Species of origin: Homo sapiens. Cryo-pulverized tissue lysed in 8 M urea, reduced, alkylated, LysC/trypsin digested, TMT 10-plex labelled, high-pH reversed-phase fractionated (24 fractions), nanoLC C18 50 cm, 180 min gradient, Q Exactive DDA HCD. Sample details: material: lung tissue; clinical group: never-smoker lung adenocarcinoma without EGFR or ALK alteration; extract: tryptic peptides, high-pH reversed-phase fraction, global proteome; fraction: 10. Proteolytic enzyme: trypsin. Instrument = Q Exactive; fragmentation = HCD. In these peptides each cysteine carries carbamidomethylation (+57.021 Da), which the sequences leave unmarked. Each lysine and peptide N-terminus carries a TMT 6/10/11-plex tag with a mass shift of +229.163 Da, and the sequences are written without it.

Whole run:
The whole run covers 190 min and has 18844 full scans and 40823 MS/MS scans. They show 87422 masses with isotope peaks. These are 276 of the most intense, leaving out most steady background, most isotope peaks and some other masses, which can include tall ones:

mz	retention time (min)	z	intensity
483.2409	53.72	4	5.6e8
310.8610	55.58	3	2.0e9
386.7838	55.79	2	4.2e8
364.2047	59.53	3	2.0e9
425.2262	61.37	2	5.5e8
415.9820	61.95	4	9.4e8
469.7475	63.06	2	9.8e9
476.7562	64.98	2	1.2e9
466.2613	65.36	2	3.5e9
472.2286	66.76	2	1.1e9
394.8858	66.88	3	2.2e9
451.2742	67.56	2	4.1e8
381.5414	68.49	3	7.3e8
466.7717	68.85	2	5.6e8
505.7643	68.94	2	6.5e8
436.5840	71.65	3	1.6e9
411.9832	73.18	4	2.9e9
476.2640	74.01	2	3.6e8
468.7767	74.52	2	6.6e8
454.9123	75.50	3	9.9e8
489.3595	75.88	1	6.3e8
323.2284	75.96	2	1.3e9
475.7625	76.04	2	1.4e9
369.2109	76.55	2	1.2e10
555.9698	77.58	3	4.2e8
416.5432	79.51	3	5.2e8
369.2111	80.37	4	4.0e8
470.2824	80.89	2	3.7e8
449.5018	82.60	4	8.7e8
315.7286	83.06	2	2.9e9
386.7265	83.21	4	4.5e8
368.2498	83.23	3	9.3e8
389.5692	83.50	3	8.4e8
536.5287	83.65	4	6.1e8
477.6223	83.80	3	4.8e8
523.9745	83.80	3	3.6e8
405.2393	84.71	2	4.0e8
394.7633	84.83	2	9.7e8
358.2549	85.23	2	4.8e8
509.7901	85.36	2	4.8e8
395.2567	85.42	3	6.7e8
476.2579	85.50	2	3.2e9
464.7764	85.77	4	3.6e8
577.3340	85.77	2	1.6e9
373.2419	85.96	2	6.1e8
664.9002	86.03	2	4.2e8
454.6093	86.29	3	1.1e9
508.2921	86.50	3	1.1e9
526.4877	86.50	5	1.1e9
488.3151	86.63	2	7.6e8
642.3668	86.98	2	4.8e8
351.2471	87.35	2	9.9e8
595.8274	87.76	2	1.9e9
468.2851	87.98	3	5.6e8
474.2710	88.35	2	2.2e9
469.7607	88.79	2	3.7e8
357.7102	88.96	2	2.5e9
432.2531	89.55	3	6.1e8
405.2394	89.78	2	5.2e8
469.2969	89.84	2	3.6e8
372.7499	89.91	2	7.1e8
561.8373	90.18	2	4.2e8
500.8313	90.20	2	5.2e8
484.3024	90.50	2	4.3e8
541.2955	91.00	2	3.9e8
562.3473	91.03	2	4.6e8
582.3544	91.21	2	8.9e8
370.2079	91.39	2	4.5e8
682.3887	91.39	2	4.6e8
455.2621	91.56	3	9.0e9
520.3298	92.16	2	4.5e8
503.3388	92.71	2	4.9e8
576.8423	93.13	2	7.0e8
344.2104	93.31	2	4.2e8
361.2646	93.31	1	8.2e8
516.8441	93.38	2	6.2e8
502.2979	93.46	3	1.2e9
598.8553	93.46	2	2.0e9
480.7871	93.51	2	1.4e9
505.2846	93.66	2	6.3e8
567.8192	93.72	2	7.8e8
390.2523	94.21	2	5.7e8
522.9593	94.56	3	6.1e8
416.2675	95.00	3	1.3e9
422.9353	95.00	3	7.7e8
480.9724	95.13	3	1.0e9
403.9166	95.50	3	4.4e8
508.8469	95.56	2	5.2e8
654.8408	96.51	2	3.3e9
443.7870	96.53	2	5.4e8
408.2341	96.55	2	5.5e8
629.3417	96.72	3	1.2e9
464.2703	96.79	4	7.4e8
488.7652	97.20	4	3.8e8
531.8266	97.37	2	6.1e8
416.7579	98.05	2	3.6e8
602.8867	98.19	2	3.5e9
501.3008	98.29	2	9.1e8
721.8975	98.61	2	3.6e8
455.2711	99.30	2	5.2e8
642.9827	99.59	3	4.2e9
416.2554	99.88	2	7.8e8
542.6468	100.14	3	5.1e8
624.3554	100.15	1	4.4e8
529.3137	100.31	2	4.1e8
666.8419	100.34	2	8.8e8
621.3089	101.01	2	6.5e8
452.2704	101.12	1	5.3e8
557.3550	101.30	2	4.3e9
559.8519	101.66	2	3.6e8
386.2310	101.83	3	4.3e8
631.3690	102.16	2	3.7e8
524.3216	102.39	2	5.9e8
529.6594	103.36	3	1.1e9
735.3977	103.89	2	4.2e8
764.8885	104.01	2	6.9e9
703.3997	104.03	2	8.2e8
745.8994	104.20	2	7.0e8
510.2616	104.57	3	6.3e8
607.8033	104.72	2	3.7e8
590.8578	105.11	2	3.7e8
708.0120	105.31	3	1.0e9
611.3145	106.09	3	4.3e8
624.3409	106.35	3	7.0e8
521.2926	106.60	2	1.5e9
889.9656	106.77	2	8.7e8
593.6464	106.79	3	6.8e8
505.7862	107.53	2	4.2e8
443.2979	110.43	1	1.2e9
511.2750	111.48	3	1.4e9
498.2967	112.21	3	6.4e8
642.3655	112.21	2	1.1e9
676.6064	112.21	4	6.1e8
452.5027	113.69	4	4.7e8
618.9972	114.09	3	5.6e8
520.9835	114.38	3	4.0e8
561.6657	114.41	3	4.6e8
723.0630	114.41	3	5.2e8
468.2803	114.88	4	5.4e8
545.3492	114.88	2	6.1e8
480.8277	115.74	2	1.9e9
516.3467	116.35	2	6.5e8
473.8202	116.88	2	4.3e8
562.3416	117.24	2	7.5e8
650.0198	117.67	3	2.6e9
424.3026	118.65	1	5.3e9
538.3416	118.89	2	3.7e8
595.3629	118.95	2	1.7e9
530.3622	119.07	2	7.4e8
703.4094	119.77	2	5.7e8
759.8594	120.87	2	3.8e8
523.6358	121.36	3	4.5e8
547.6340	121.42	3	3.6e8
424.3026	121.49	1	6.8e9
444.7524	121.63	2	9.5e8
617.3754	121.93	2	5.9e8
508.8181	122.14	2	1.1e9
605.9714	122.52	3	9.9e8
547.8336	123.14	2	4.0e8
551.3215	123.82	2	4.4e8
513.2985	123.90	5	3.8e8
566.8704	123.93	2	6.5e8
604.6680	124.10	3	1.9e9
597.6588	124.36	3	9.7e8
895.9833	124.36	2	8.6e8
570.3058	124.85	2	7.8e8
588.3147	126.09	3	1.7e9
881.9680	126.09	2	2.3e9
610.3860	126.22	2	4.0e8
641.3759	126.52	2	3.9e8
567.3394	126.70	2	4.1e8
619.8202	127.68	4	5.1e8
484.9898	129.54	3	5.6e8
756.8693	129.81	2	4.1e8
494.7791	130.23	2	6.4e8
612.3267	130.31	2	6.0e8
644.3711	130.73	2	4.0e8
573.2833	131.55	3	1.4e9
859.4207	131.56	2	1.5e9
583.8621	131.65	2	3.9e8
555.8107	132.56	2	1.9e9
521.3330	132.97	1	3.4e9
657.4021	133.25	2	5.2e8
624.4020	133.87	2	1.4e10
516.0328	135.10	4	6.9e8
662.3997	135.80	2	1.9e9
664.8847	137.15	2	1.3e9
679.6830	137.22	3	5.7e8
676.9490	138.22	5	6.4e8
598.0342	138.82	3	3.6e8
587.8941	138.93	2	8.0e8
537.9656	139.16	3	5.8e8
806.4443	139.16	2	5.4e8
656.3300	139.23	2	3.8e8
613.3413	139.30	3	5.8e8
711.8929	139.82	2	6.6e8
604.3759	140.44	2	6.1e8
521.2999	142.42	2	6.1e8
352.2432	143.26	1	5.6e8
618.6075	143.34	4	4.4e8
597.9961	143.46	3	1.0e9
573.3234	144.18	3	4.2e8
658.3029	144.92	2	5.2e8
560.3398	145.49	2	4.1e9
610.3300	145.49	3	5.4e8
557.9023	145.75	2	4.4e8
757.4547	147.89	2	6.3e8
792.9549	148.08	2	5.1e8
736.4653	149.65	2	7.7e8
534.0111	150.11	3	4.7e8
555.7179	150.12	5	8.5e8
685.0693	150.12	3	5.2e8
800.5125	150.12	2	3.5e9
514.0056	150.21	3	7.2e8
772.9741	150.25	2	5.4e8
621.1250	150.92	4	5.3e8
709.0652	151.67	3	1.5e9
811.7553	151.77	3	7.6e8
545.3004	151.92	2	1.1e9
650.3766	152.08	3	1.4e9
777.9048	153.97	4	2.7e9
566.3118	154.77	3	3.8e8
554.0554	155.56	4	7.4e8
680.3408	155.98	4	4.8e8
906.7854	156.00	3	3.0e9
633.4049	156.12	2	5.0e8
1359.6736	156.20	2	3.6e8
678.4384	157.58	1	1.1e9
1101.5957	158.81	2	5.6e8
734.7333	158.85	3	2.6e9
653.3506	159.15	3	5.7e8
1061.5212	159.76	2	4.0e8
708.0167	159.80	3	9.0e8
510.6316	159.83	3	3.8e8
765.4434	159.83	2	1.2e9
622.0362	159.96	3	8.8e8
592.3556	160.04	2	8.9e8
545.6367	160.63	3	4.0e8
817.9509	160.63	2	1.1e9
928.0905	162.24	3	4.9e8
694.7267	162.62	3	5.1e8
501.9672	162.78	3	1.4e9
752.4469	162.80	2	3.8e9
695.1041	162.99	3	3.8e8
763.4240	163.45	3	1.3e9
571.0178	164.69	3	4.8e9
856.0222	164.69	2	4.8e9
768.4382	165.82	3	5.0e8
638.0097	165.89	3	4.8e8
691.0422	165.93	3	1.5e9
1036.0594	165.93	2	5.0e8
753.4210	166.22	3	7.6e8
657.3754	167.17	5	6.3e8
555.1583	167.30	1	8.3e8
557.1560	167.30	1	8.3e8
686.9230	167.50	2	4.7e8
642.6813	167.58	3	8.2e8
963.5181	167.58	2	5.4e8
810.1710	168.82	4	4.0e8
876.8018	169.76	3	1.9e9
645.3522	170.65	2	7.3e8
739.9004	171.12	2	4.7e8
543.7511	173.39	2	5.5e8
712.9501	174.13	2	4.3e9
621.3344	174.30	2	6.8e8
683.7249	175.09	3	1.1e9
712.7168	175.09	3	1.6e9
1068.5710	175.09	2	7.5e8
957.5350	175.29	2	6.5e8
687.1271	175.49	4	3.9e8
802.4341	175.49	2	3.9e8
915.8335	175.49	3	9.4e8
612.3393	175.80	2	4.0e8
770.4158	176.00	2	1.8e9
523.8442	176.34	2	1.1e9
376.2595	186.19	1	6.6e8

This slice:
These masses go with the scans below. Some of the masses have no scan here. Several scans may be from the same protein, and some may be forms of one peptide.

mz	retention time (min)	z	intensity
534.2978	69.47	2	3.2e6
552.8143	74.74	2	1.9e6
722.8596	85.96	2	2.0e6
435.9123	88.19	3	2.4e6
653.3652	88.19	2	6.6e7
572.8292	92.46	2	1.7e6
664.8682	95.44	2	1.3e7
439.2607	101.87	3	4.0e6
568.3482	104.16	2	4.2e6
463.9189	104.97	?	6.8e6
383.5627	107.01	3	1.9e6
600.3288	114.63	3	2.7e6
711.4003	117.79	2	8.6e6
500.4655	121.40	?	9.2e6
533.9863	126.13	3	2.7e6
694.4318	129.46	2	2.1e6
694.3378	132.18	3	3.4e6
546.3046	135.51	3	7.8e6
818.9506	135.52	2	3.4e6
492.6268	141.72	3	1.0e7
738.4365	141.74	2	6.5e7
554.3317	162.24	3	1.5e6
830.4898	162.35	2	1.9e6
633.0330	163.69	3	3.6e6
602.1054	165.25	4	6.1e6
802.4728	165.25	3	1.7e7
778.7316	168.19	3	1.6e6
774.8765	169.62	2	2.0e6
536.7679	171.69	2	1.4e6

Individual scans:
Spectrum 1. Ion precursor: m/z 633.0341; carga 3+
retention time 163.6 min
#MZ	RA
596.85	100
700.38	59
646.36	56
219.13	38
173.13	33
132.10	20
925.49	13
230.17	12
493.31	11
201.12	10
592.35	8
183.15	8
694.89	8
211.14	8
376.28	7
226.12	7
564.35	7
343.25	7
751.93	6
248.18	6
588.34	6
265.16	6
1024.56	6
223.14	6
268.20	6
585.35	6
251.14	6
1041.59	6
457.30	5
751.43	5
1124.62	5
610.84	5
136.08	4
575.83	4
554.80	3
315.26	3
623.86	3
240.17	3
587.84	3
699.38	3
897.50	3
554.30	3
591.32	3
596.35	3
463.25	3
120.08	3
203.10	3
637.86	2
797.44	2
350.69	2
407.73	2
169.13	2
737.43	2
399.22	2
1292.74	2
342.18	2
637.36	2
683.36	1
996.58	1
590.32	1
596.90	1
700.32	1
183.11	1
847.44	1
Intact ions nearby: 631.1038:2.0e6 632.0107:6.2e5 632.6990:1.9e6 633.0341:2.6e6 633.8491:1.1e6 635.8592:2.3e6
Peak labels:
* 132.10 = y_1+
* 201.12 = y_2-H2O+
* 219.13 = y_2+
* 230.17 = tag ion
* 315.26 = a_1+
* 343.25 = b_1+
* 457.30 = b_2+
* 585.35 = b_3+
* 683.36 = b_4-NH3+
* 700.38 = b_4+
* 797.44 = b_5+
* 897.50 = a_6+
* 925.49 = b_6+
* 1024.56 = b_7+
Peptide: INQDPQVM(ox)LAPLISI, probability 75%; else INQDPQVMLAP(ox)LISI, probability 15%

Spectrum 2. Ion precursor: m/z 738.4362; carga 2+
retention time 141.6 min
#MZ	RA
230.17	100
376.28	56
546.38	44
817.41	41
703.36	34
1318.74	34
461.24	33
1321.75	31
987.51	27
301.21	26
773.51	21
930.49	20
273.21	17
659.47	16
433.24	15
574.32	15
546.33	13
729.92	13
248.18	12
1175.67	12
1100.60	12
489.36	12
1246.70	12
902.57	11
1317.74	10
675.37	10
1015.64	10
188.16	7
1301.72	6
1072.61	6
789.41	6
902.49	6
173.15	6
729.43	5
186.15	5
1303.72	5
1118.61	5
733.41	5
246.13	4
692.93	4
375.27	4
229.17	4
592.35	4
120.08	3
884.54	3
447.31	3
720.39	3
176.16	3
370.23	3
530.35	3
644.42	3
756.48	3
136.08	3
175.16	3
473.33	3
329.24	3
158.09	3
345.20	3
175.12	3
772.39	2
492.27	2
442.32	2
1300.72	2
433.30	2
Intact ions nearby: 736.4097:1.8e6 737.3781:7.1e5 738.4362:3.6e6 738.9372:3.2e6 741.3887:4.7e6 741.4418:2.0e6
Peak labels:
* 230.17 = tag ion
* 273.21 = a_1+
* 301.21 = b_1+
* 376.28 = y_1+
* 433.24 = a_2+
* 461.24 = b_2+
* 489.36 = y_2+
* 546.33 = a_3+
* 546.38 = y_3+
* 574.32 = b_3+
* 659.47 = y_4+
* 675.37 = a_4+
* 703.36 = b_4+
* 729.43 = p-H2O++
* 729.92 = p-NH3++
* 756.48 = y_5-NH3+
* 773.51 = y_5+
* 789.41 = a_5+
* 817.41 = b_5+
* 884.54 = y_6-H2O+
* 930.49 = b_6+
* 987.51 = b_7+
* 1015.64 = y_7+
* 1072.61 = a_8+
* 1100.60 = b_8+
* 1175.67 = y_8+
Peptide: ACLENLGLK, probability 99%

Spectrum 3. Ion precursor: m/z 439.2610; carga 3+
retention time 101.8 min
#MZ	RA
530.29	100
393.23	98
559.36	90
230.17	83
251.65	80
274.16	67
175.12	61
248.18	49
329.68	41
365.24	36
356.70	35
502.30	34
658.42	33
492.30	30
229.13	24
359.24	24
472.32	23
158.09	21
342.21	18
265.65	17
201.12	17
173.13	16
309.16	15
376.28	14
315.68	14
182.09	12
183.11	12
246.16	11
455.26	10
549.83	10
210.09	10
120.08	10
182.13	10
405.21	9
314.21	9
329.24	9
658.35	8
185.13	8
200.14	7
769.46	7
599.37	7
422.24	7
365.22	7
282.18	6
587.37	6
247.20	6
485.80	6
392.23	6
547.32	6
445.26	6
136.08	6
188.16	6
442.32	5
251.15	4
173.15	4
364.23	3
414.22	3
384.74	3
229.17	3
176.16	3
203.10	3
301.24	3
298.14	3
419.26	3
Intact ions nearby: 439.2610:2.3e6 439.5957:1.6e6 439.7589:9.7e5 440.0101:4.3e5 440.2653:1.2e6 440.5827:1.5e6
Peak labels:
* 136.08 = imm Y
* 158.09 = y_1-NH3+
* 173.13 = internal SL-CO
* 175.12 = y_1+
* 183.11 = internal SL-H2O
* 185.13 = internal LA
* 201.12 = internal SL
* 229.13 = y_2-NH3+
* 230.17 = tag ion
* 246.16 = y_2+
* 265.65 = b_2++
* 314.21 = internal SLL
* 329.68 = b_3++
* 342.21 = y_3-NH3+
* 359.24 = y_3+
* 365.24 = a_1+
* 384.74 = y_7-H2O++
* 393.23 = b_1+
* 414.22 = b_5-NH3++
* 472.32 = y_4+
* 502.30 = a_2+
* 530.29 = b_2+
* 559.36 = y_5+
* 658.35 = b_3+
* 658.42 = y_6+
* 769.46 = y_7-NH3+
Peptide: YHQVSLLAR, probability 99%

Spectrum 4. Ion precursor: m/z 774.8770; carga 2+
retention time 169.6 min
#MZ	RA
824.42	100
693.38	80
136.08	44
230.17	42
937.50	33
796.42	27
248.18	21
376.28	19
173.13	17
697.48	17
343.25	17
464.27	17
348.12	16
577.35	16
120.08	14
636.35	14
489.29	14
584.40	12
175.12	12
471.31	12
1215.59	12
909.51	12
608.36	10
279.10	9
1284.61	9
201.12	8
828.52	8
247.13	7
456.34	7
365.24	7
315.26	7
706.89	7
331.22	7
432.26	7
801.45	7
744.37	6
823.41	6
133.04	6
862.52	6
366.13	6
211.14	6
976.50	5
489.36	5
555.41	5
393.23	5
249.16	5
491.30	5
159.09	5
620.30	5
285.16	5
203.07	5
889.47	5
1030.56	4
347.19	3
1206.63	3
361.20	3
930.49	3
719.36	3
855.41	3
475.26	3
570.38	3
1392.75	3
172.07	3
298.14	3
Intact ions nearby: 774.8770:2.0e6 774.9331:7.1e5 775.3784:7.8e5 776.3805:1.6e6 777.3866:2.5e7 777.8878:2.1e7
Peak labels:
* 120.08 = imm F
* 136.08 = imm Y
* 173.13 = internal SL-CO
* 201.12 = internal SL
* 203.07 = internal DS
* 230.17 = tag ion
* 247.13 = y_2+
* 279.10 = internal YD
* 331.22 = b_1+
* 348.12 = internal YDS-H2O
* 366.13 = internal YDS
* 432.26 = b_2+
* 489.29 = b_3+
* 608.36 = a_4+
* 636.35 = b_4+
* 693.38 = b_5+
* 796.42 = a_6+
* 824.42 = b_6+
* 909.51 = a_7+
* 937.50 = b_7+
* 1215.59 = b_9+
* 1284.61 = b_10-H2O+
Peptide: TTGFGMIYDSLD, probability 99%

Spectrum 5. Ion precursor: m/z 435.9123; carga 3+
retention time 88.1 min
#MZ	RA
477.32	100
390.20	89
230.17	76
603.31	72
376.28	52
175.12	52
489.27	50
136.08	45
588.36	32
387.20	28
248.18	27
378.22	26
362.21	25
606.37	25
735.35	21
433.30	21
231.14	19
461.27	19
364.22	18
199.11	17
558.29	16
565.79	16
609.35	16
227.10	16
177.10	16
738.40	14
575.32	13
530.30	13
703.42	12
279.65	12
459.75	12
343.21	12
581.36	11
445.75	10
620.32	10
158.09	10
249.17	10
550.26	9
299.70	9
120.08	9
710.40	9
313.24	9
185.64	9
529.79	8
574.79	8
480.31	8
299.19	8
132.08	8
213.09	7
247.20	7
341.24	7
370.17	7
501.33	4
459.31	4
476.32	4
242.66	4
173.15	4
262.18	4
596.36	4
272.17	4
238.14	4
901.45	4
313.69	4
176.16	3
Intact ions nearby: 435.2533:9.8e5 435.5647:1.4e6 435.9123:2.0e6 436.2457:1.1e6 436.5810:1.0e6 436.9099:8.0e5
Peak labels:
* 199.11 = internal PE-CO
* 227.10 = internal PE
* 230.17 = tag ion
* 343.21 = y_4-H2O++
* 362.21 = a_1+
* 376.28 = y_1+
* 390.20 = b_1+
* 459.31 = y_2-H2O+
* 461.27 = a_2+
* 477.32 = y_2+
* 489.27 = b_2+
* 588.36 = y_3-H2O+
* 603.31 = b_3+
* 606.37 = y_3+
* 703.42 = y_4+
Peptide: CVNPETK, probability 99%

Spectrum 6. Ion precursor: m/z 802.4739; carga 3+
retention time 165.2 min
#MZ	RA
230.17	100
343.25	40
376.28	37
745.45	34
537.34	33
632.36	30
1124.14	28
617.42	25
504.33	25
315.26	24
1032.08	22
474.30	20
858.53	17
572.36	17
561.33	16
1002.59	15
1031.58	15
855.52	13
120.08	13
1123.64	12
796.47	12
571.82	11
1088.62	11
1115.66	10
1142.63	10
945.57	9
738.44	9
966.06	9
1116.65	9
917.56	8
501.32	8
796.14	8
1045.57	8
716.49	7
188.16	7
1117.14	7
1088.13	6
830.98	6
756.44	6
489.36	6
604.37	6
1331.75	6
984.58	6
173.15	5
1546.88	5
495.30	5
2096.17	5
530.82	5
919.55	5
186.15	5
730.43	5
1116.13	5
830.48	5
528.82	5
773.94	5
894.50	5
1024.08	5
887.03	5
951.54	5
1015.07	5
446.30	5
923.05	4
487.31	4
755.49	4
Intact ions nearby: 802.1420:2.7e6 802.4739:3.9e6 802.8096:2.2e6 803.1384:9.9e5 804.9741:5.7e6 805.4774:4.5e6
Peak labels:
* 230.17 = tag ion
* 315.26 = a_1+
* 343.25 = b_1+
* 376.28 = y_1+
* 446.30 = a_2+
* 474.30 = b_2+
* 487.31 = y_2-NH3+
* 504.33 = y_2+
* 528.82 = y_7-NH3++
* 537.34 = y_7++
* 561.33 = b_3+
* 604.37 = a_4+
* 617.42 = y_3+
* 632.36 = b_4+
* 716.49 = y_4+
* 730.43 = y_11++
* 745.45 = b_5+
* 773.94 = y_12++
* 796.14 = p-H2O+++
* 796.47 = p-NH3+++
* 830.48 = y_13++
* 830.98 = y_13++ isotope
* 858.53 = b_6+
* 887.03 = y_14++
* 894.50 = b_15++
* 917.56 = y_6+
* 945.57 = b_7+
* 966.06 = y_16++
* 984.58 = b_8-H2O+
* 1002.59 = b_8+
* 1015.07 = b_17++
* 1031.58 = y_17++
* 1032.08 = y_17++ isotope
* 1115.66 = b_9+
* 1331.75 = b_11+
* 1546.88 = y_12+
Peptide: LMSALLSGLTDRNSVIQK picked at isotope +1, probability 99%

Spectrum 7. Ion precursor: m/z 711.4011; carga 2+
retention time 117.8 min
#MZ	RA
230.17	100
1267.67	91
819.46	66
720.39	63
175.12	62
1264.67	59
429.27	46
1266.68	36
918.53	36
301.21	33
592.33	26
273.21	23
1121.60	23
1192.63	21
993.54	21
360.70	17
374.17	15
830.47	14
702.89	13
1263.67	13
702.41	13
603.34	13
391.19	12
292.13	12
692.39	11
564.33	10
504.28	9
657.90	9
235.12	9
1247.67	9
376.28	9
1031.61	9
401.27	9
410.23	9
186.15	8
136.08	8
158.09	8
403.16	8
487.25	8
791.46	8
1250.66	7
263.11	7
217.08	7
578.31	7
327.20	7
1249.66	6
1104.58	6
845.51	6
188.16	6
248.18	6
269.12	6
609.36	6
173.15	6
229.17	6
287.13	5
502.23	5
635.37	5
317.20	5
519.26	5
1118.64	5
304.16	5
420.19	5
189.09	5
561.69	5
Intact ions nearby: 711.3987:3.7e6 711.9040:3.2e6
Peak labels:
* 136.08 = imm Y
* 158.09 = y_1-NH3+
* 175.12 = y_1+
* 189.09 = internal SE-CO
* 217.08 = internal SE
* 230.17 = tag ion
* 273.21 = a_1+
* 287.13 = y_2-NH3+
* 292.13 = internal QY
* 301.21 = b_1+
* 304.16 = y_2+
* 327.20 = internal QVV
* 374.17 = y_3-NH3+
* 391.19 = y_3+
* 401.27 = a_2+
* 420.19 = internal QYQ
* 429.27 = b_2+
* 487.25 = y_4-NH3+
* 504.28 = y_4+
* 519.26 = internal QYQV
* 564.33 = a_3+
* 592.33 = b_3+
* 603.34 = y_5+
* 692.39 = a_4+
* 702.41 = y_6+
* 702.89 = p-NH3++
* 720.39 = b_4+
* 791.46 = a_5+
* 819.46 = b_5+
* 830.47 = y_7+
* 918.53 = b_6+
* 993.54 = y_8+
* 1031.61 = b_7+
* 1118.64 = b_8+
* 1121.60 = y_9+
Peptide: AQYQVVLSER, probability 99%

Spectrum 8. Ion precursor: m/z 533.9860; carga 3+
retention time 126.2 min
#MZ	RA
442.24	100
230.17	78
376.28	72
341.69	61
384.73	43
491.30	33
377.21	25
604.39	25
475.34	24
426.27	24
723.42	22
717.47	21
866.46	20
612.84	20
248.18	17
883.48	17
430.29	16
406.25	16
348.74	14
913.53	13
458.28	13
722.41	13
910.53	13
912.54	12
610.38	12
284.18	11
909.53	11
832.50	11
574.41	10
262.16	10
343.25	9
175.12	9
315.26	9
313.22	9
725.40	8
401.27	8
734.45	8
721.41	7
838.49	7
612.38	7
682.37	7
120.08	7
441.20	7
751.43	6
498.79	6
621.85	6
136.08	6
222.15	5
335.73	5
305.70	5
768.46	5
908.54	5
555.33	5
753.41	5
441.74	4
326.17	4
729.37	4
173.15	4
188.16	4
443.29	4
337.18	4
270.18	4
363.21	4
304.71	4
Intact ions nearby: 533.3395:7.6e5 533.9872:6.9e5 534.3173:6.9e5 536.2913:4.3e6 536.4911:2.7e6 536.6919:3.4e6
Peak labels:
* 222.15 = b_2++
* 230.17 = tag ion
* 262.16 = b_3-NH3++
* 326.17 = internal PLD
* 376.28 = y_1+
* 384.73 = b_5++
* 426.27 = b_2-NH3+
* 441.20 = internal PLDD
* 442.24 = b_6++
* 443.29 = b_2+
* 491.30 = y_2+
* 498.79 = b_7++
* 555.33 = b_8++
* 604.39 = y_3+
* 612.84 = b_9++
* 717.47 = y_4+
* 751.43 = b_5-NH3+
* 768.46 = b_5+
* 832.50 = y_5+
* 866.46 = b_6-NH3+
* 883.48 = b_6+
Peptide: GRPLDDIIDK, probability 99%

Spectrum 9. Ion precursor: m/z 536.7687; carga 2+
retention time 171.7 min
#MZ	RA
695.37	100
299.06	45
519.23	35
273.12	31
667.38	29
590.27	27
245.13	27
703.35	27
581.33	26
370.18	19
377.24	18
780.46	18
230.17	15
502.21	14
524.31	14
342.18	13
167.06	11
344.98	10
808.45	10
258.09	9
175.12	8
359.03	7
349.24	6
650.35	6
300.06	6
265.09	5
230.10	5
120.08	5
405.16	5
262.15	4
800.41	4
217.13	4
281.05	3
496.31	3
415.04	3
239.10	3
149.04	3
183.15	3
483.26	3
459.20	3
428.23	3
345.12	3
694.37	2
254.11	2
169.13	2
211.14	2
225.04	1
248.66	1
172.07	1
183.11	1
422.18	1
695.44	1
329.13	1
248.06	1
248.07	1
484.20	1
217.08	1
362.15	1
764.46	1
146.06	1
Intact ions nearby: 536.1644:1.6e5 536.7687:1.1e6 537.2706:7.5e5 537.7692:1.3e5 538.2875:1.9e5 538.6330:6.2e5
Peak labels:
* 120.08 = imm F
* 230.17 = tag ion
* 265.09 = y_2+
* 349.24 = a_1+
* 377.24 = b_1+
* 496.31 = a_2+
* 524.31 = b_2+
* 581.33 = b_3+
* 667.38 = a_4+
* 695.37 = b_4+
* 780.46 = a_5+
* 808.45 = b_5+
Peptide: FFGNLMD, probability 95%

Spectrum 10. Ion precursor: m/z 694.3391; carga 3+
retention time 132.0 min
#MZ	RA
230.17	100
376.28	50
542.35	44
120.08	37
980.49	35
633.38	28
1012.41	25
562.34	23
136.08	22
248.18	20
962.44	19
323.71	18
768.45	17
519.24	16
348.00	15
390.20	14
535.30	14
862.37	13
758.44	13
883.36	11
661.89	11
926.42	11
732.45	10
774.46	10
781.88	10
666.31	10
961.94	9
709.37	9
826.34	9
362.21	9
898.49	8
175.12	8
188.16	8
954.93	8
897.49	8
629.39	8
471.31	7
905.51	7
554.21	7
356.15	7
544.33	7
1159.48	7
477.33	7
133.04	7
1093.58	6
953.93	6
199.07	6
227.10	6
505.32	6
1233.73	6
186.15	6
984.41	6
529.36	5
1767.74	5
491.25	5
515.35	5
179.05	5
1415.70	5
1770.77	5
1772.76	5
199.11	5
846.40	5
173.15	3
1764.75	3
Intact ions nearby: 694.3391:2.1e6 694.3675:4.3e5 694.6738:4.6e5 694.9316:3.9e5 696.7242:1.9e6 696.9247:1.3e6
Peak labels:
* 120.08 = imm F
* 133.04 = imm C(cam)
* 230.17 = tag ion
* 323.71 = y_3++
* 362.21 = a_1+
* 376.28 = y_1+
* 390.20 = b_1+
* 491.25 = a_2+
* 515.35 = y_2-NH3+
* 519.24 = b_2+
* 535.30 = y_6++
* 629.39 = y_3-NH3+
* 666.31 = b_3+
* 758.44 = y_4-NH3+
* 781.88 = y_10++
* 826.34 = b_4+
* 846.40 = y_11++
* 883.36 = b_5+
* 905.51 = y_5-NH3+
* 984.41 = a_6+
* 1012.41 = b_6+
* 1159.48 = b_7+
* 1415.70 = y_9+
Peptide: CEFCGEFFENRK, probability 99%

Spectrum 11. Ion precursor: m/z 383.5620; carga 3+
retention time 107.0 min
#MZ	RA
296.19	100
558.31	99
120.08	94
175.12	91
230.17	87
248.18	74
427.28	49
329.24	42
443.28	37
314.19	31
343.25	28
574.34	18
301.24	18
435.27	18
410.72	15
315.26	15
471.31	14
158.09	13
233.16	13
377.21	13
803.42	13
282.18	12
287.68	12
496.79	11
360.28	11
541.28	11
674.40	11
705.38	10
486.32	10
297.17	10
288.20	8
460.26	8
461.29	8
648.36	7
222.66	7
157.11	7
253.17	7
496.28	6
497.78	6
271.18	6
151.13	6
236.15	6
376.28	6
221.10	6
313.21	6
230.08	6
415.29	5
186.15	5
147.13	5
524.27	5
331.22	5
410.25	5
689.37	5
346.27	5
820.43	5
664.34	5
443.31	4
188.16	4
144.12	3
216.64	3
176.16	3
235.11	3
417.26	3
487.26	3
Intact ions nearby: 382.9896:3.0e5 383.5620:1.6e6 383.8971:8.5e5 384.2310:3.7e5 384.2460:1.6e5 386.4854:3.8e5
Peak labels:
* 120.08 = imm F
* 157.11 = y_1-H2O+
* 158.09 = y_1-NH3+
* 175.12 = y_1+
* 222.66 = y_3++
* 230.08 = internal ND
* 230.17 = tag ion
* 287.68 = y_4-NH3++
* 296.19 = y_4++
* 301.24 = a_1+
* 313.21 = y_2-H2O+
* 314.19 = y_2-NH3+
* 329.24 = b_1+
* 331.22 = y_2+
* 410.72 = y_6++
* 415.29 = a_2+
* 417.26 = internal FLR
* 427.28 = y_3-NH3+
* 443.28 = b_2+
* 541.28 = b_3-NH3+
* 558.31 = b_3+
* 574.34 = y_4-NH3+
* 689.37 = y_5-NH3+
* 705.38 = b_4+
* 803.42 = y_6-NH3+
Peptide: VNDFLRR, probability 99%

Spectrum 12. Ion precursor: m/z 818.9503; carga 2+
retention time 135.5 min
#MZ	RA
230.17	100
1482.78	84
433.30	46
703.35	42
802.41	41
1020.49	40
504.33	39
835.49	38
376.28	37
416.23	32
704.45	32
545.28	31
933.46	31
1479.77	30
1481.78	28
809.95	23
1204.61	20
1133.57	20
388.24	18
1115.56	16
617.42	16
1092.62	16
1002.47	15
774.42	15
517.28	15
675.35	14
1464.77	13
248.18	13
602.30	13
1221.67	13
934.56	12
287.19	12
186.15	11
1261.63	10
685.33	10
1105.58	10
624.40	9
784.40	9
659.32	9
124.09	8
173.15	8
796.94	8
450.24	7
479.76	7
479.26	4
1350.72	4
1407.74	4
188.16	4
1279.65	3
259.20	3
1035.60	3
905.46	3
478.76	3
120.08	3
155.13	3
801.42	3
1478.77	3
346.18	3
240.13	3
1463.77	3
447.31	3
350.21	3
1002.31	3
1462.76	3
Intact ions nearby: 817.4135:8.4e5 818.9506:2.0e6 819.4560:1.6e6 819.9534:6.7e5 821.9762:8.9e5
Peak labels:
* 230.17 = tag ion
* 259.20 = a_1+
* 287.19 = b_1+
* 376.28 = y_1+
* 388.24 = a_2+
* 416.23 = b_2+
* 433.30 = y_2+
* 504.33 = y_3+
* 517.28 = a_3+
* 545.28 = b_3+
* 602.30 = b_4+
* 617.42 = y_4+
* 675.35 = a_5+
* 685.33 = b_5-H2O+
* 703.35 = b_5+
* 704.45 = y_5+
* 774.42 = a_6+
* 784.40 = b_6-H2O+
* 802.41 = b_6+
* 809.95 = p-H2O++
* 835.49 = y_6+
* 905.46 = a_7+
* 933.46 = b_7+
* 934.56 = y_7+
* 1002.47 = b_8-H2O+
* 1020.49 = b_8+
* 1035.60 = y_8+
* 1092.62 = y_9+
* 1105.58 = a_9+
* 1115.56 = b_9-H2O+
* 1133.57 = b_9+
* 1204.61 = b_10+
* 1221.67 = y_10+
* 1261.63 = b_11+
* 1350.72 = y_11+
Peptide: GEEGTVMSLAGK, probability 99%

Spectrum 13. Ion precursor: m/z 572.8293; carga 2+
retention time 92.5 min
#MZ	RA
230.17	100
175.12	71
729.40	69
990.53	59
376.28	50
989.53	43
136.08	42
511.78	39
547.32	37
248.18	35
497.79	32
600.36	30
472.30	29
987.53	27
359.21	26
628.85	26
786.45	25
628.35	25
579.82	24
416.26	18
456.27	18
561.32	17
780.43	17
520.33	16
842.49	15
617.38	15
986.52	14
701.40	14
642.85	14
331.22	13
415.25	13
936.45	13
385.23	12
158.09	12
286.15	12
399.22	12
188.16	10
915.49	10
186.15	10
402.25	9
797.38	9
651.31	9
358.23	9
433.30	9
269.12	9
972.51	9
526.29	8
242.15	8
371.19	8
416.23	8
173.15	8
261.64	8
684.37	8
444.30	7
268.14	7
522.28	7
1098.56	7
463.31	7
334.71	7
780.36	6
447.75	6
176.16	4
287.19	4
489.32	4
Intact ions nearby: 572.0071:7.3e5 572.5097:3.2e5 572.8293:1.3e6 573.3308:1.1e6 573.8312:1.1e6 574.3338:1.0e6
Peak labels:
* 158.09 = y_1-NH3+
* 175.12 = y_1+
* 230.17 = tag ion
* 286.15 = y_2-NH3+
* 331.22 = a_1+
* 359.21 = b_1+
* 371.19 = internal IQE
* 416.26 = y_3+
* 444.30 = a_2+
* 472.30 = b_2+
* 600.36 = b_3+
* 701.40 = a_4+
* 729.40 = b_4+
* 786.45 = y_6+
* 842.49 = b_5+
Peptide: EIQEIQR, probability 50%; else ELQEIQR, probability 50%

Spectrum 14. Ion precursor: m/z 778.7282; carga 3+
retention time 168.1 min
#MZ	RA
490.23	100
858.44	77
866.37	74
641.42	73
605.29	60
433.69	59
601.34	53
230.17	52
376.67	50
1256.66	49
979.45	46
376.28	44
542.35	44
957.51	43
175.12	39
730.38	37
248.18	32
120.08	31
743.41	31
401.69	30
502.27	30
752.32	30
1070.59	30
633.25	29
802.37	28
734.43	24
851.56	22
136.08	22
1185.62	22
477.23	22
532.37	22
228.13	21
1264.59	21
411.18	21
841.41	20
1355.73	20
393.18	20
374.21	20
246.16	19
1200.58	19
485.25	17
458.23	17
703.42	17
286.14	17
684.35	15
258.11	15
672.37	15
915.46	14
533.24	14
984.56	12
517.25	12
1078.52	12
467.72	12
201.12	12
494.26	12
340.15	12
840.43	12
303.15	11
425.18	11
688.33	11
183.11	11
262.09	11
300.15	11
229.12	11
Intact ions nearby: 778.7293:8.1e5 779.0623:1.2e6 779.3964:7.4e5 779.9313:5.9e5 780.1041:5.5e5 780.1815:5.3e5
Peak labels:
* 175.12 = y_1+
* 201.12 = internal DL-CO
* 228.13 = internal NL
* 229.12 = internal DL
* 230.17 = tag ion
* 246.16 = y_2+
* 258.11 = internal QE
* 262.09 = internal M(ox)N
* 286.14 = internal VAD
* 300.15 = internal ADL
* 374.21 = y_3+
* 477.23 = b_2+
* 485.25 = y_4-NH3+
* 502.27 = y_4+
* 601.34 = y_5+
* 605.29 = b_3+
* 688.33 = b_4-CH4SO+
* 730.38 = y_6+
* 752.32 = b_4+
* 802.37 = b_5-CH4SO+
* 840.43 = y_7-H2O+
* 841.41 = y_7-NH3+
* 858.44 = y_7+
* 866.37 = b_5+
* 915.46 = b_6-CH4SO+
* 957.51 = y_8+
* 979.45 = b_6+
* 1070.59 = y_9+
* 1078.52 = b_7+
* 1185.62 = y_10+
* 1200.58 = b_9-CH4SO+
* 1256.66 = y_11+
* 1264.59 = b_9+
* 1355.73 = y_12+
Peptide: SCQM(ox)NLVADLVQEVQQAR, probability 99%

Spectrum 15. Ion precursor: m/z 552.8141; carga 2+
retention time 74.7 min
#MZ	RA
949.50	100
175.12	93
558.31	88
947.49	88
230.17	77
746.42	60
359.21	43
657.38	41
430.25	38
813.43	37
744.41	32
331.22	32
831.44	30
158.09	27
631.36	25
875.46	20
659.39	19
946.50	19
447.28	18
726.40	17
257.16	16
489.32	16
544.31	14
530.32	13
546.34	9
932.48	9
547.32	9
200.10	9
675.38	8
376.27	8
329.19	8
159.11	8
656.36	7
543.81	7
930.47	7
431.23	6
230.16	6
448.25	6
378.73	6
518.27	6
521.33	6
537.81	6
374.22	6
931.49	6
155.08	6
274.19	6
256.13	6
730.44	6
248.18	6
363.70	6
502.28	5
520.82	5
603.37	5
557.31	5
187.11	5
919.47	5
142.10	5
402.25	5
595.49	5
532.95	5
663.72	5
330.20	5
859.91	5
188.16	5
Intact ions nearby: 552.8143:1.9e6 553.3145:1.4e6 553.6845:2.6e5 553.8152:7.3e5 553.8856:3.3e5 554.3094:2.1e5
Peak labels:
* 158.09 = y_1-NH3+
* 159.11 = internal VS-CO
* 175.12 = y_1+
* 187.11 = internal VS
* 200.10 = internal AQ
* 230.17 = tag ion
* 257.16 = y_2-NH3+
* 274.19 = y_2+
* 331.22 = a_1+
* 359.21 = b_1+
* 402.25 = a_2+
* 430.25 = b_2+
* 431.23 = y_4-NH3+
* 448.25 = y_4+
* 530.32 = a_3+
* 543.81 = p-H2O++
* 544.31 = p-NH3++
* 547.32 = y_5+
* 558.31 = b_3+
* 657.38 = b_4+
* 675.38 = y_6+
* 726.40 = b_5-H2O+
* 744.41 = b_5+
* 746.42 = y_7+
* 813.43 = b_6-H2O+
* 831.44 = b_6+
Peptide: EAQVSSVR, probability 99%

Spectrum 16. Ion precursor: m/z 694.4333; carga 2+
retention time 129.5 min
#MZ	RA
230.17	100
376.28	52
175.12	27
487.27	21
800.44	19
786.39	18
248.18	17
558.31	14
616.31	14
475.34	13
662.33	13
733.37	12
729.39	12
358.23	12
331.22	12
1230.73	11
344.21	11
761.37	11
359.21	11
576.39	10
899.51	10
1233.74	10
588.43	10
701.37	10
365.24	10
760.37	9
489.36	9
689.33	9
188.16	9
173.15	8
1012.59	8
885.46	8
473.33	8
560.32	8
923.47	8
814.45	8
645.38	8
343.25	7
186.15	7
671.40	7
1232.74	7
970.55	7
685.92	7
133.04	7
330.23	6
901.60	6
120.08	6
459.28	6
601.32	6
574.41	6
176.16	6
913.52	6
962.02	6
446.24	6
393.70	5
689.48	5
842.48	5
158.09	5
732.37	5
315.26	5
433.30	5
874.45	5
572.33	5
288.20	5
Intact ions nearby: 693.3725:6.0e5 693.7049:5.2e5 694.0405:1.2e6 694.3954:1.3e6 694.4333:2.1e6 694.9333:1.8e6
Peak labels:
* 230.17 = tag ion
* 330.23 = a_1+
* 358.23 = b_1+
* 376.28 = y_1+
* 459.28 = a_2+
* 487.27 = b_2+
* 489.36 = y_2+
* 558.31 = b_3+
* 588.43 = y_3+
* 671.40 = b_4+
* 685.92 = p-NH3++
* 800.44 = b_5+
* 899.51 = b_6+
* 901.60 = y_6+
* 1012.59 = b_7+
Peptide: QQ(deam)ALEVIK, probability 50%; else Q(deam)QALEVIK, probability 45%

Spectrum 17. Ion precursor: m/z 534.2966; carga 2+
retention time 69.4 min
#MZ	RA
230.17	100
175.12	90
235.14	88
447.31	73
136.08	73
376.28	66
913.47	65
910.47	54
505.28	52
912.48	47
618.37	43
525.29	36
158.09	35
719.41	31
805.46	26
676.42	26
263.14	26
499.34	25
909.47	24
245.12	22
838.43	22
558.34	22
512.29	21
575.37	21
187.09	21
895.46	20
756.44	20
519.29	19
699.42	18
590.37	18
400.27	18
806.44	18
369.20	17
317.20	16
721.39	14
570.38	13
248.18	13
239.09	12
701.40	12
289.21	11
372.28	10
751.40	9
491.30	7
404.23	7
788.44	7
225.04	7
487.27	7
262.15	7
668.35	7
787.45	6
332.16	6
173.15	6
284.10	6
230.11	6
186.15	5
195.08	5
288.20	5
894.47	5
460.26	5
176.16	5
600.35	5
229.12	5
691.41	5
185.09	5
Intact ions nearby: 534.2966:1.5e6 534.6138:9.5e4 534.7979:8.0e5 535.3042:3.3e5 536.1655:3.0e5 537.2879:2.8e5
Peak labels:
* 158.09 = y_1-NH3+
* 175.12 = y_1+
* 230.17 = tag ion
* 245.12 = y_2-NH3+
* 262.15 = y_2+
* 289.21 = a_1+
* 317.20 = b_1+
* 332.16 = y_3-NH3+
* 404.23 = b_2+
* 487.27 = b_3-H2O+
* 505.28 = b_3+
* 525.29 = p-H2O++
* 590.37 = a_4+
* 600.35 = b_4-H2O+
* 618.37 = b_4+
* 691.41 = a_5+
* 701.40 = b_5-H2O+
* 719.41 = b_5+
* 751.40 = y_7+
* 788.44 = b_6-H2O+
* 806.44 = b_6+
Peptide: SSTLTSSR, probability 99%
Likely also present: GLVAEGHR (2+), giving y_3+ 369.20, b_2+ 400.27, b_3+ 499.34, b_4+ 570.38, y_6+ 668.35, b_5+ 699.42, b_6+ 756.44

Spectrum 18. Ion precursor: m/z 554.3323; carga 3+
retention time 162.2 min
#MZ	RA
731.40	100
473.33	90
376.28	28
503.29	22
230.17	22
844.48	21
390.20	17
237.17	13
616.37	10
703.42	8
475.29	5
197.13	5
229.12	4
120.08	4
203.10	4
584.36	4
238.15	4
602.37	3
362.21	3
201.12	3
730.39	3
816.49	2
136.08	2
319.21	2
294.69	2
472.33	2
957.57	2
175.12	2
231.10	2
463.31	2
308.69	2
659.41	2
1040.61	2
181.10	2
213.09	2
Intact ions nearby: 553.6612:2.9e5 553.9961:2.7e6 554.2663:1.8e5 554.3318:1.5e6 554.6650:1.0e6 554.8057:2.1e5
Peak labels:
* 201.12 = internal ID-CO
* 203.10 = internal TE-CO
* 213.09 = internal TE-H2O
* 229.12 = internal ID
* 230.17 = tag ion
* 231.10 = internal TE
* 237.17 = y_2++
* 362.21 = a_1+
* 376.28 = y_1+
* 390.20 = b_1+
* 473.33 = y_2+
* 475.29 = a_2+
* 503.29 = b_2+
* 584.36 = y_3-H2O+
* 602.37 = y_3+
* 616.37 = b_3+
* 703.42 = y_4+
* 731.40 = b_4+
* 844.48 = b_5+
* 957.57 = b_6+
* 1040.61 = b_7-H2O+
Peptide: CIIDILTEPK picked at isotope +1, probability 99%

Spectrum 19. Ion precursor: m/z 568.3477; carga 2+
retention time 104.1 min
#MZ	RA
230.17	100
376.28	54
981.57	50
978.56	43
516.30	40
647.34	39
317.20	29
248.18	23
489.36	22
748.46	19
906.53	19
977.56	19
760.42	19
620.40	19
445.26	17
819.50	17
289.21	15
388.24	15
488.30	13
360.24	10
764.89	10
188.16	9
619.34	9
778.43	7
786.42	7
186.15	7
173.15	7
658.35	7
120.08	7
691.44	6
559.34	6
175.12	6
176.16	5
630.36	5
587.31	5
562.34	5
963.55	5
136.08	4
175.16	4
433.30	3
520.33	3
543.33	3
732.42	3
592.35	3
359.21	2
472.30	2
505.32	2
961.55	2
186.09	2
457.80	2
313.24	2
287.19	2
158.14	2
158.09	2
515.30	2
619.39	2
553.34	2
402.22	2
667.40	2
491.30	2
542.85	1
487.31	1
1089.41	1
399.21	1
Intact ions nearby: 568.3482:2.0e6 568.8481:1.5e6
Peak labels:
* 230.17 = tag ion
* 289.21 = a_1+
* 317.20 = b_1+
* 360.24 = a_2+
* 376.28 = y_1+
* 388.24 = b_2+
* 445.26 = b_3+
* 488.30 = a_4+
* 489.36 = y_2+
* 516.30 = b_4+
* 559.34 = p-H2O++
* 619.34 = a_5+
* 620.40 = y_3+
* 647.34 = b_5+
* 691.44 = y_4+
* 732.42 = a_6+
* 748.46 = y_5+
* 760.42 = b_6+
* 819.50 = y_6+
Peptide: SAGAMLK, probability 99%

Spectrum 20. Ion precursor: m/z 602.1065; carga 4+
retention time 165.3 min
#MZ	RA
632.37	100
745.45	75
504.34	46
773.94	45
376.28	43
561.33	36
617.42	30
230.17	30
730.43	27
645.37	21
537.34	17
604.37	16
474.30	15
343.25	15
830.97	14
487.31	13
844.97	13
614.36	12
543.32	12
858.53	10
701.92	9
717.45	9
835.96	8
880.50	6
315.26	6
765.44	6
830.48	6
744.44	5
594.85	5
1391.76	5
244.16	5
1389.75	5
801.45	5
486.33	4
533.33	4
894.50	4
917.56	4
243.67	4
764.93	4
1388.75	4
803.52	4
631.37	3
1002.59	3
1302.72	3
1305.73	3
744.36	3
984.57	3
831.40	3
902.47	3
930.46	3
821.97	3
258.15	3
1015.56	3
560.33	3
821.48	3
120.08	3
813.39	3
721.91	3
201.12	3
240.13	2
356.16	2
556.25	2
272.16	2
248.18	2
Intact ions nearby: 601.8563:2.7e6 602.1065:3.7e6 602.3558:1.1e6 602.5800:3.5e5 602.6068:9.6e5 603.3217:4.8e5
Peak labels:
* 201.12 = internal LS
* 230.17 = tag ion
* 240.13 = internal LSG-H2O
* 244.16 = y_2-NH3++
* 258.15 = internal LSG
* 272.16 = internal SAL
* 315.26 = a_1+
* 343.25 = b_1+
* 376.28 = y_1+
* 474.30 = b_2+
* 486.33 = y_2-H2O+
* 487.31 = y_2-NH3+
* 504.34 = y_2+
* 533.33 = a_3+
* 537.34 = y_7++
* 543.32 = b_3-H2O+
* 561.33 = b_3+
* 594.85 = y_8++
* 604.37 = a_4+
* 614.36 = b_4-H2O+
* 617.42 = y_3+
* 632.37 = b_4+
* 645.37 = y_9++
* 701.92 = y_10++
* 717.45 = a_5+
* 721.91 = y_11-NH3++
* 730.43 = y_11++
* 745.45 = b_5+
* 764.93 = y_12-H2O++
* 765.44 = y_12-NH3++
* 773.94 = y_12++
* 801.45 = b_13++
* 803.52 = y_5+
* 821.48 = y_13-H2O++
* 821.97 = y_13-NH3++
* 830.48 = y_13++
* 835.96 = b_14-H2O++
* 844.97 = b_14++
* 858.53 = b_6+
* 894.50 = b_15++
* 917.56 = y_6+
* 984.57 = b_8-H2O+
* 1002.59 = b_8+
Peptide: LMSALLSGLTDRNSVIQK picked at isotope +1, probability 99%

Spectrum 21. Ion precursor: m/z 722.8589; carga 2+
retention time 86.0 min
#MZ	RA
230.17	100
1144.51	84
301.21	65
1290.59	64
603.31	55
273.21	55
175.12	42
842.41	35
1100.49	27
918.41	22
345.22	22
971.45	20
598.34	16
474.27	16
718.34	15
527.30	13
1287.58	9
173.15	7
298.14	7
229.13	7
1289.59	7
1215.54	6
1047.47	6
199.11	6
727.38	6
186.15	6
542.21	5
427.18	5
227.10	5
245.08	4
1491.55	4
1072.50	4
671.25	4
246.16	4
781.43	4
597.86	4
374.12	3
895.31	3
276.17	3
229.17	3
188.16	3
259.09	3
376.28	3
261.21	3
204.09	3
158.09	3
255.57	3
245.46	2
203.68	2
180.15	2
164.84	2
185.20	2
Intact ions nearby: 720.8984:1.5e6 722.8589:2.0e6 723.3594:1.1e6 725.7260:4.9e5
Peak labels:
* 158.09 = y_1-NH3+
* 175.12 = y_1+
* 199.11 = internal PE-CO
* 227.10 = internal PE
* 229.13 = y_2-NH3+
* 230.17 = tag ion
* 245.08 = internal ED
* 246.16 = y_2+
* 259.09 = internal EE
* 273.21 = a_1+
* 298.14 = internal PEA
* 301.21 = b_1+
* 345.22 = y_3+
* 374.12 = internal EDE
* 427.18 = internal PEAE
* 474.27 = y_4+
* 527.30 = b_3+
* 542.21 = internal PEAED
* 598.34 = b_4+
* 603.31 = y_5+
* 671.25 = internal PEAEDE
* 718.34 = y_6+
* 727.38 = b_5+
* 842.41 = b_6+
* 918.41 = y_8+
* 971.45 = b_7+
* 1047.47 = y_9+
* 1072.50 = a_8+
* 1100.49 = b_8+
* 1144.51 = y_10+
Peptide: APEAEDEEVAR, probability 99%

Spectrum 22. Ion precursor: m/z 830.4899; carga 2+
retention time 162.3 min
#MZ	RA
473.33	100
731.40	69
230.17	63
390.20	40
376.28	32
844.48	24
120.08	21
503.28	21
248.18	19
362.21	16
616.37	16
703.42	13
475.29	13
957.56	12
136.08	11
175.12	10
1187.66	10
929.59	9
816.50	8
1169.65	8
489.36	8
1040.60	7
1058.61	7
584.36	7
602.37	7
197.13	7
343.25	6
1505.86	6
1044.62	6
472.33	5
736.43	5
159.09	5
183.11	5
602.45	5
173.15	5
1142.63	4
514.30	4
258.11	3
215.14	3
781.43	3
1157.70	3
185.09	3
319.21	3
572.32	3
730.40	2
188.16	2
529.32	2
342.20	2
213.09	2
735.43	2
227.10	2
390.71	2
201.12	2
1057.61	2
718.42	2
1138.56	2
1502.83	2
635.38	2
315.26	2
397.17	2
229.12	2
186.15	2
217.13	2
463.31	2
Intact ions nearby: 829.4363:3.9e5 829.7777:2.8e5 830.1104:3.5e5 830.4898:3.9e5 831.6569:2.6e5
Peak labels:
* 197.13 = internal LT-H2O
* 201.12 = internal ID-CO
* 215.14 = internal LT
* 227.10 = internal EP
* 229.12 = internal ID
* 230.17 = tag ion
* 342.20 = internal IID
* 362.21 = a_1+
* 376.28 = y_1+
* 390.20 = b_1+
* 473.33 = y_2+
* 475.29 = a_2+
* 503.28 = b_2+
* 514.30 = y_7-NH3++
* 584.36 = y_3-H2O+
* 602.37 = y_3+
* 616.37 = b_3+
* 703.42 = y_4+
* 731.40 = b_4+
* 816.50 = y_5+
* 844.48 = b_5+
* 929.59 = y_6+
* 957.56 = b_6+
* 1040.60 = b_7-H2O+
* 1044.62 = y_7+
* 1058.61 = b_7+
* 1157.70 = y_8+
* 1169.65 = b_8-H2O+
* 1187.66 = b_8+
Peptide: CIIDILTEPK, probability 99%

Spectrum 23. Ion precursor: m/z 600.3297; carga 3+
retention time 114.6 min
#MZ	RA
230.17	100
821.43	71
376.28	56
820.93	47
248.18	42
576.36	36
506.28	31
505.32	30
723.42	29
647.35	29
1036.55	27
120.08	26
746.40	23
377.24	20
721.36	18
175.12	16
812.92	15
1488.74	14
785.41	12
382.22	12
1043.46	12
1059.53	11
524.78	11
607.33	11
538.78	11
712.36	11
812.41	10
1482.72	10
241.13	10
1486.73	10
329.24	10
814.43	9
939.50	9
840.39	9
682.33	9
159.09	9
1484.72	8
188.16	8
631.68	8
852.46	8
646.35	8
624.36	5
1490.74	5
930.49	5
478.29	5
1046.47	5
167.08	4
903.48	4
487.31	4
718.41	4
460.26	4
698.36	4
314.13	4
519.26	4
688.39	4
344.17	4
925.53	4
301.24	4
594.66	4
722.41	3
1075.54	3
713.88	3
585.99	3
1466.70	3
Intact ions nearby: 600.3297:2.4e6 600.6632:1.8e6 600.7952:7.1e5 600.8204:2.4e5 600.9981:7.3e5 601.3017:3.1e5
Peak labels:
* 120.08 = imm F
* 230.17 = tag ion
* 314.13 = internal PSE
* 376.28 = y_1+
* 377.24 = b_1+
* 382.22 = b_4++
* 478.29 = a_2+
* 487.31 = y_2-H2O+
* 505.32 = y_2+
* 506.28 = b_2+
* 538.78 = b_7++
* 576.36 = y_3+
* 607.33 = b_3+
* 647.35 = y_9++
* 712.36 = b_10++
* 723.42 = y_4+
* 746.40 = b_4-NH3+
* 852.46 = y_5+
* 930.49 = b_6-NH3+
* 939.50 = y_6+
* 1036.55 = y_7+
* 1059.53 = b_7-NH3+
Peptide: FETRPSEFAEK, probability 99%

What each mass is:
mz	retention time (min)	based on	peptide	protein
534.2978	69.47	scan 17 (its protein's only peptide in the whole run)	SSTLTSSR	ABL1 (rests on one peptide)
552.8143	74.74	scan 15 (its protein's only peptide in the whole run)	EAQVSSVR	JMY (rests on one peptide)
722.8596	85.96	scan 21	APEAEDEEVAR	RDH13
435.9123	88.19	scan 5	CVNPETK	SBDS
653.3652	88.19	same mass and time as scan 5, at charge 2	CVNPETK	SBDS
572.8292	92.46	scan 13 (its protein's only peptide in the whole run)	EIQEIQR (I or L uncertain)	DYNC2I1 (or a close relative) (rests on one peptide)
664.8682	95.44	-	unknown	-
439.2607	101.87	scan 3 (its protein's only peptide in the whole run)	YHQVSLLAR	LIPH (rests on one peptide)
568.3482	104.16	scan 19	SAGAMLK	ECPAS
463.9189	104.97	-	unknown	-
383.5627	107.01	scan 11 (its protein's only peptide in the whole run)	VNDFLRR	EP300 (or a close relative) (rests on one peptide)
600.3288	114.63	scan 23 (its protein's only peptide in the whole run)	FETRPSEFAEK	GPRIN3 (rests on one peptide)
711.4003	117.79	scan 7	AQYQVVLSER	NAPRT
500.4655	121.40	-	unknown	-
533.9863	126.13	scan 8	GRPLDDIIDK	ECPAS
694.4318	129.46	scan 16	QQ(deam)ALEVIK (site uncertain)	SBDS
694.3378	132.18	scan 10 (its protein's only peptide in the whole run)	CEFCGEFFENRK	WIZ (rests on one peptide)
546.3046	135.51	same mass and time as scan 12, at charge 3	GEEGTVMSLAGK	TOMM40
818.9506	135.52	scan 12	GEEGTVMSLAGK	TOMM40
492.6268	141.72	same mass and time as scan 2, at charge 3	ACLENLGLK	SERPINB5
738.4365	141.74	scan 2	ACLENLGLK	SERPINB5
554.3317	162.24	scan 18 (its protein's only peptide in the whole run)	CIIDILTEPK picked at isotope +1	FURIN (rests on one peptide)
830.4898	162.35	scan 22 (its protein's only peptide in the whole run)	CIIDILTEPK	FURIN (rests on one peptide)
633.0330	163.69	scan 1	INQDPQVM(ox)LAPLISI (site uncertain)	PGM1
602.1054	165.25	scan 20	LMSALLSGLTDRNSVIQK picked at isotope +1	ECPAS
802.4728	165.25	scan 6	LMSALLSGLTDRNSVIQK picked at isotope +1	ECPAS
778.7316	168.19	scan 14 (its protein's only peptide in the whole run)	SCQM(ox)NLVADLVQEVQQAR	FADD (rests on one peptide)
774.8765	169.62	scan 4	TTGFGMIYDSLD	RPS24
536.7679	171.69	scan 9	FFGNLMD	PGM1

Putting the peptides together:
- Scans 1 and 9: 2 peptides of Phosphoglucomutase-1 (PGM1, P36871). These scans cover residues 361-367 and 528-542 of its 562 residues.
- Scans 5 and 16: 2 peptides of Ribosome maturation protein SBDS (SBDS, Q9Y3A5). These scans cover residues 119-125 and 152-159 of its 250 residues.
- Scans 6, 8, 19 and 20: 3 peptides of Proteasome adapter and scaffold protein ECM29 (ECPAS, Q5VYK3). These scans cover residues 1192-1201, 1284-1290 and 1401-1418 of its 1845 residues.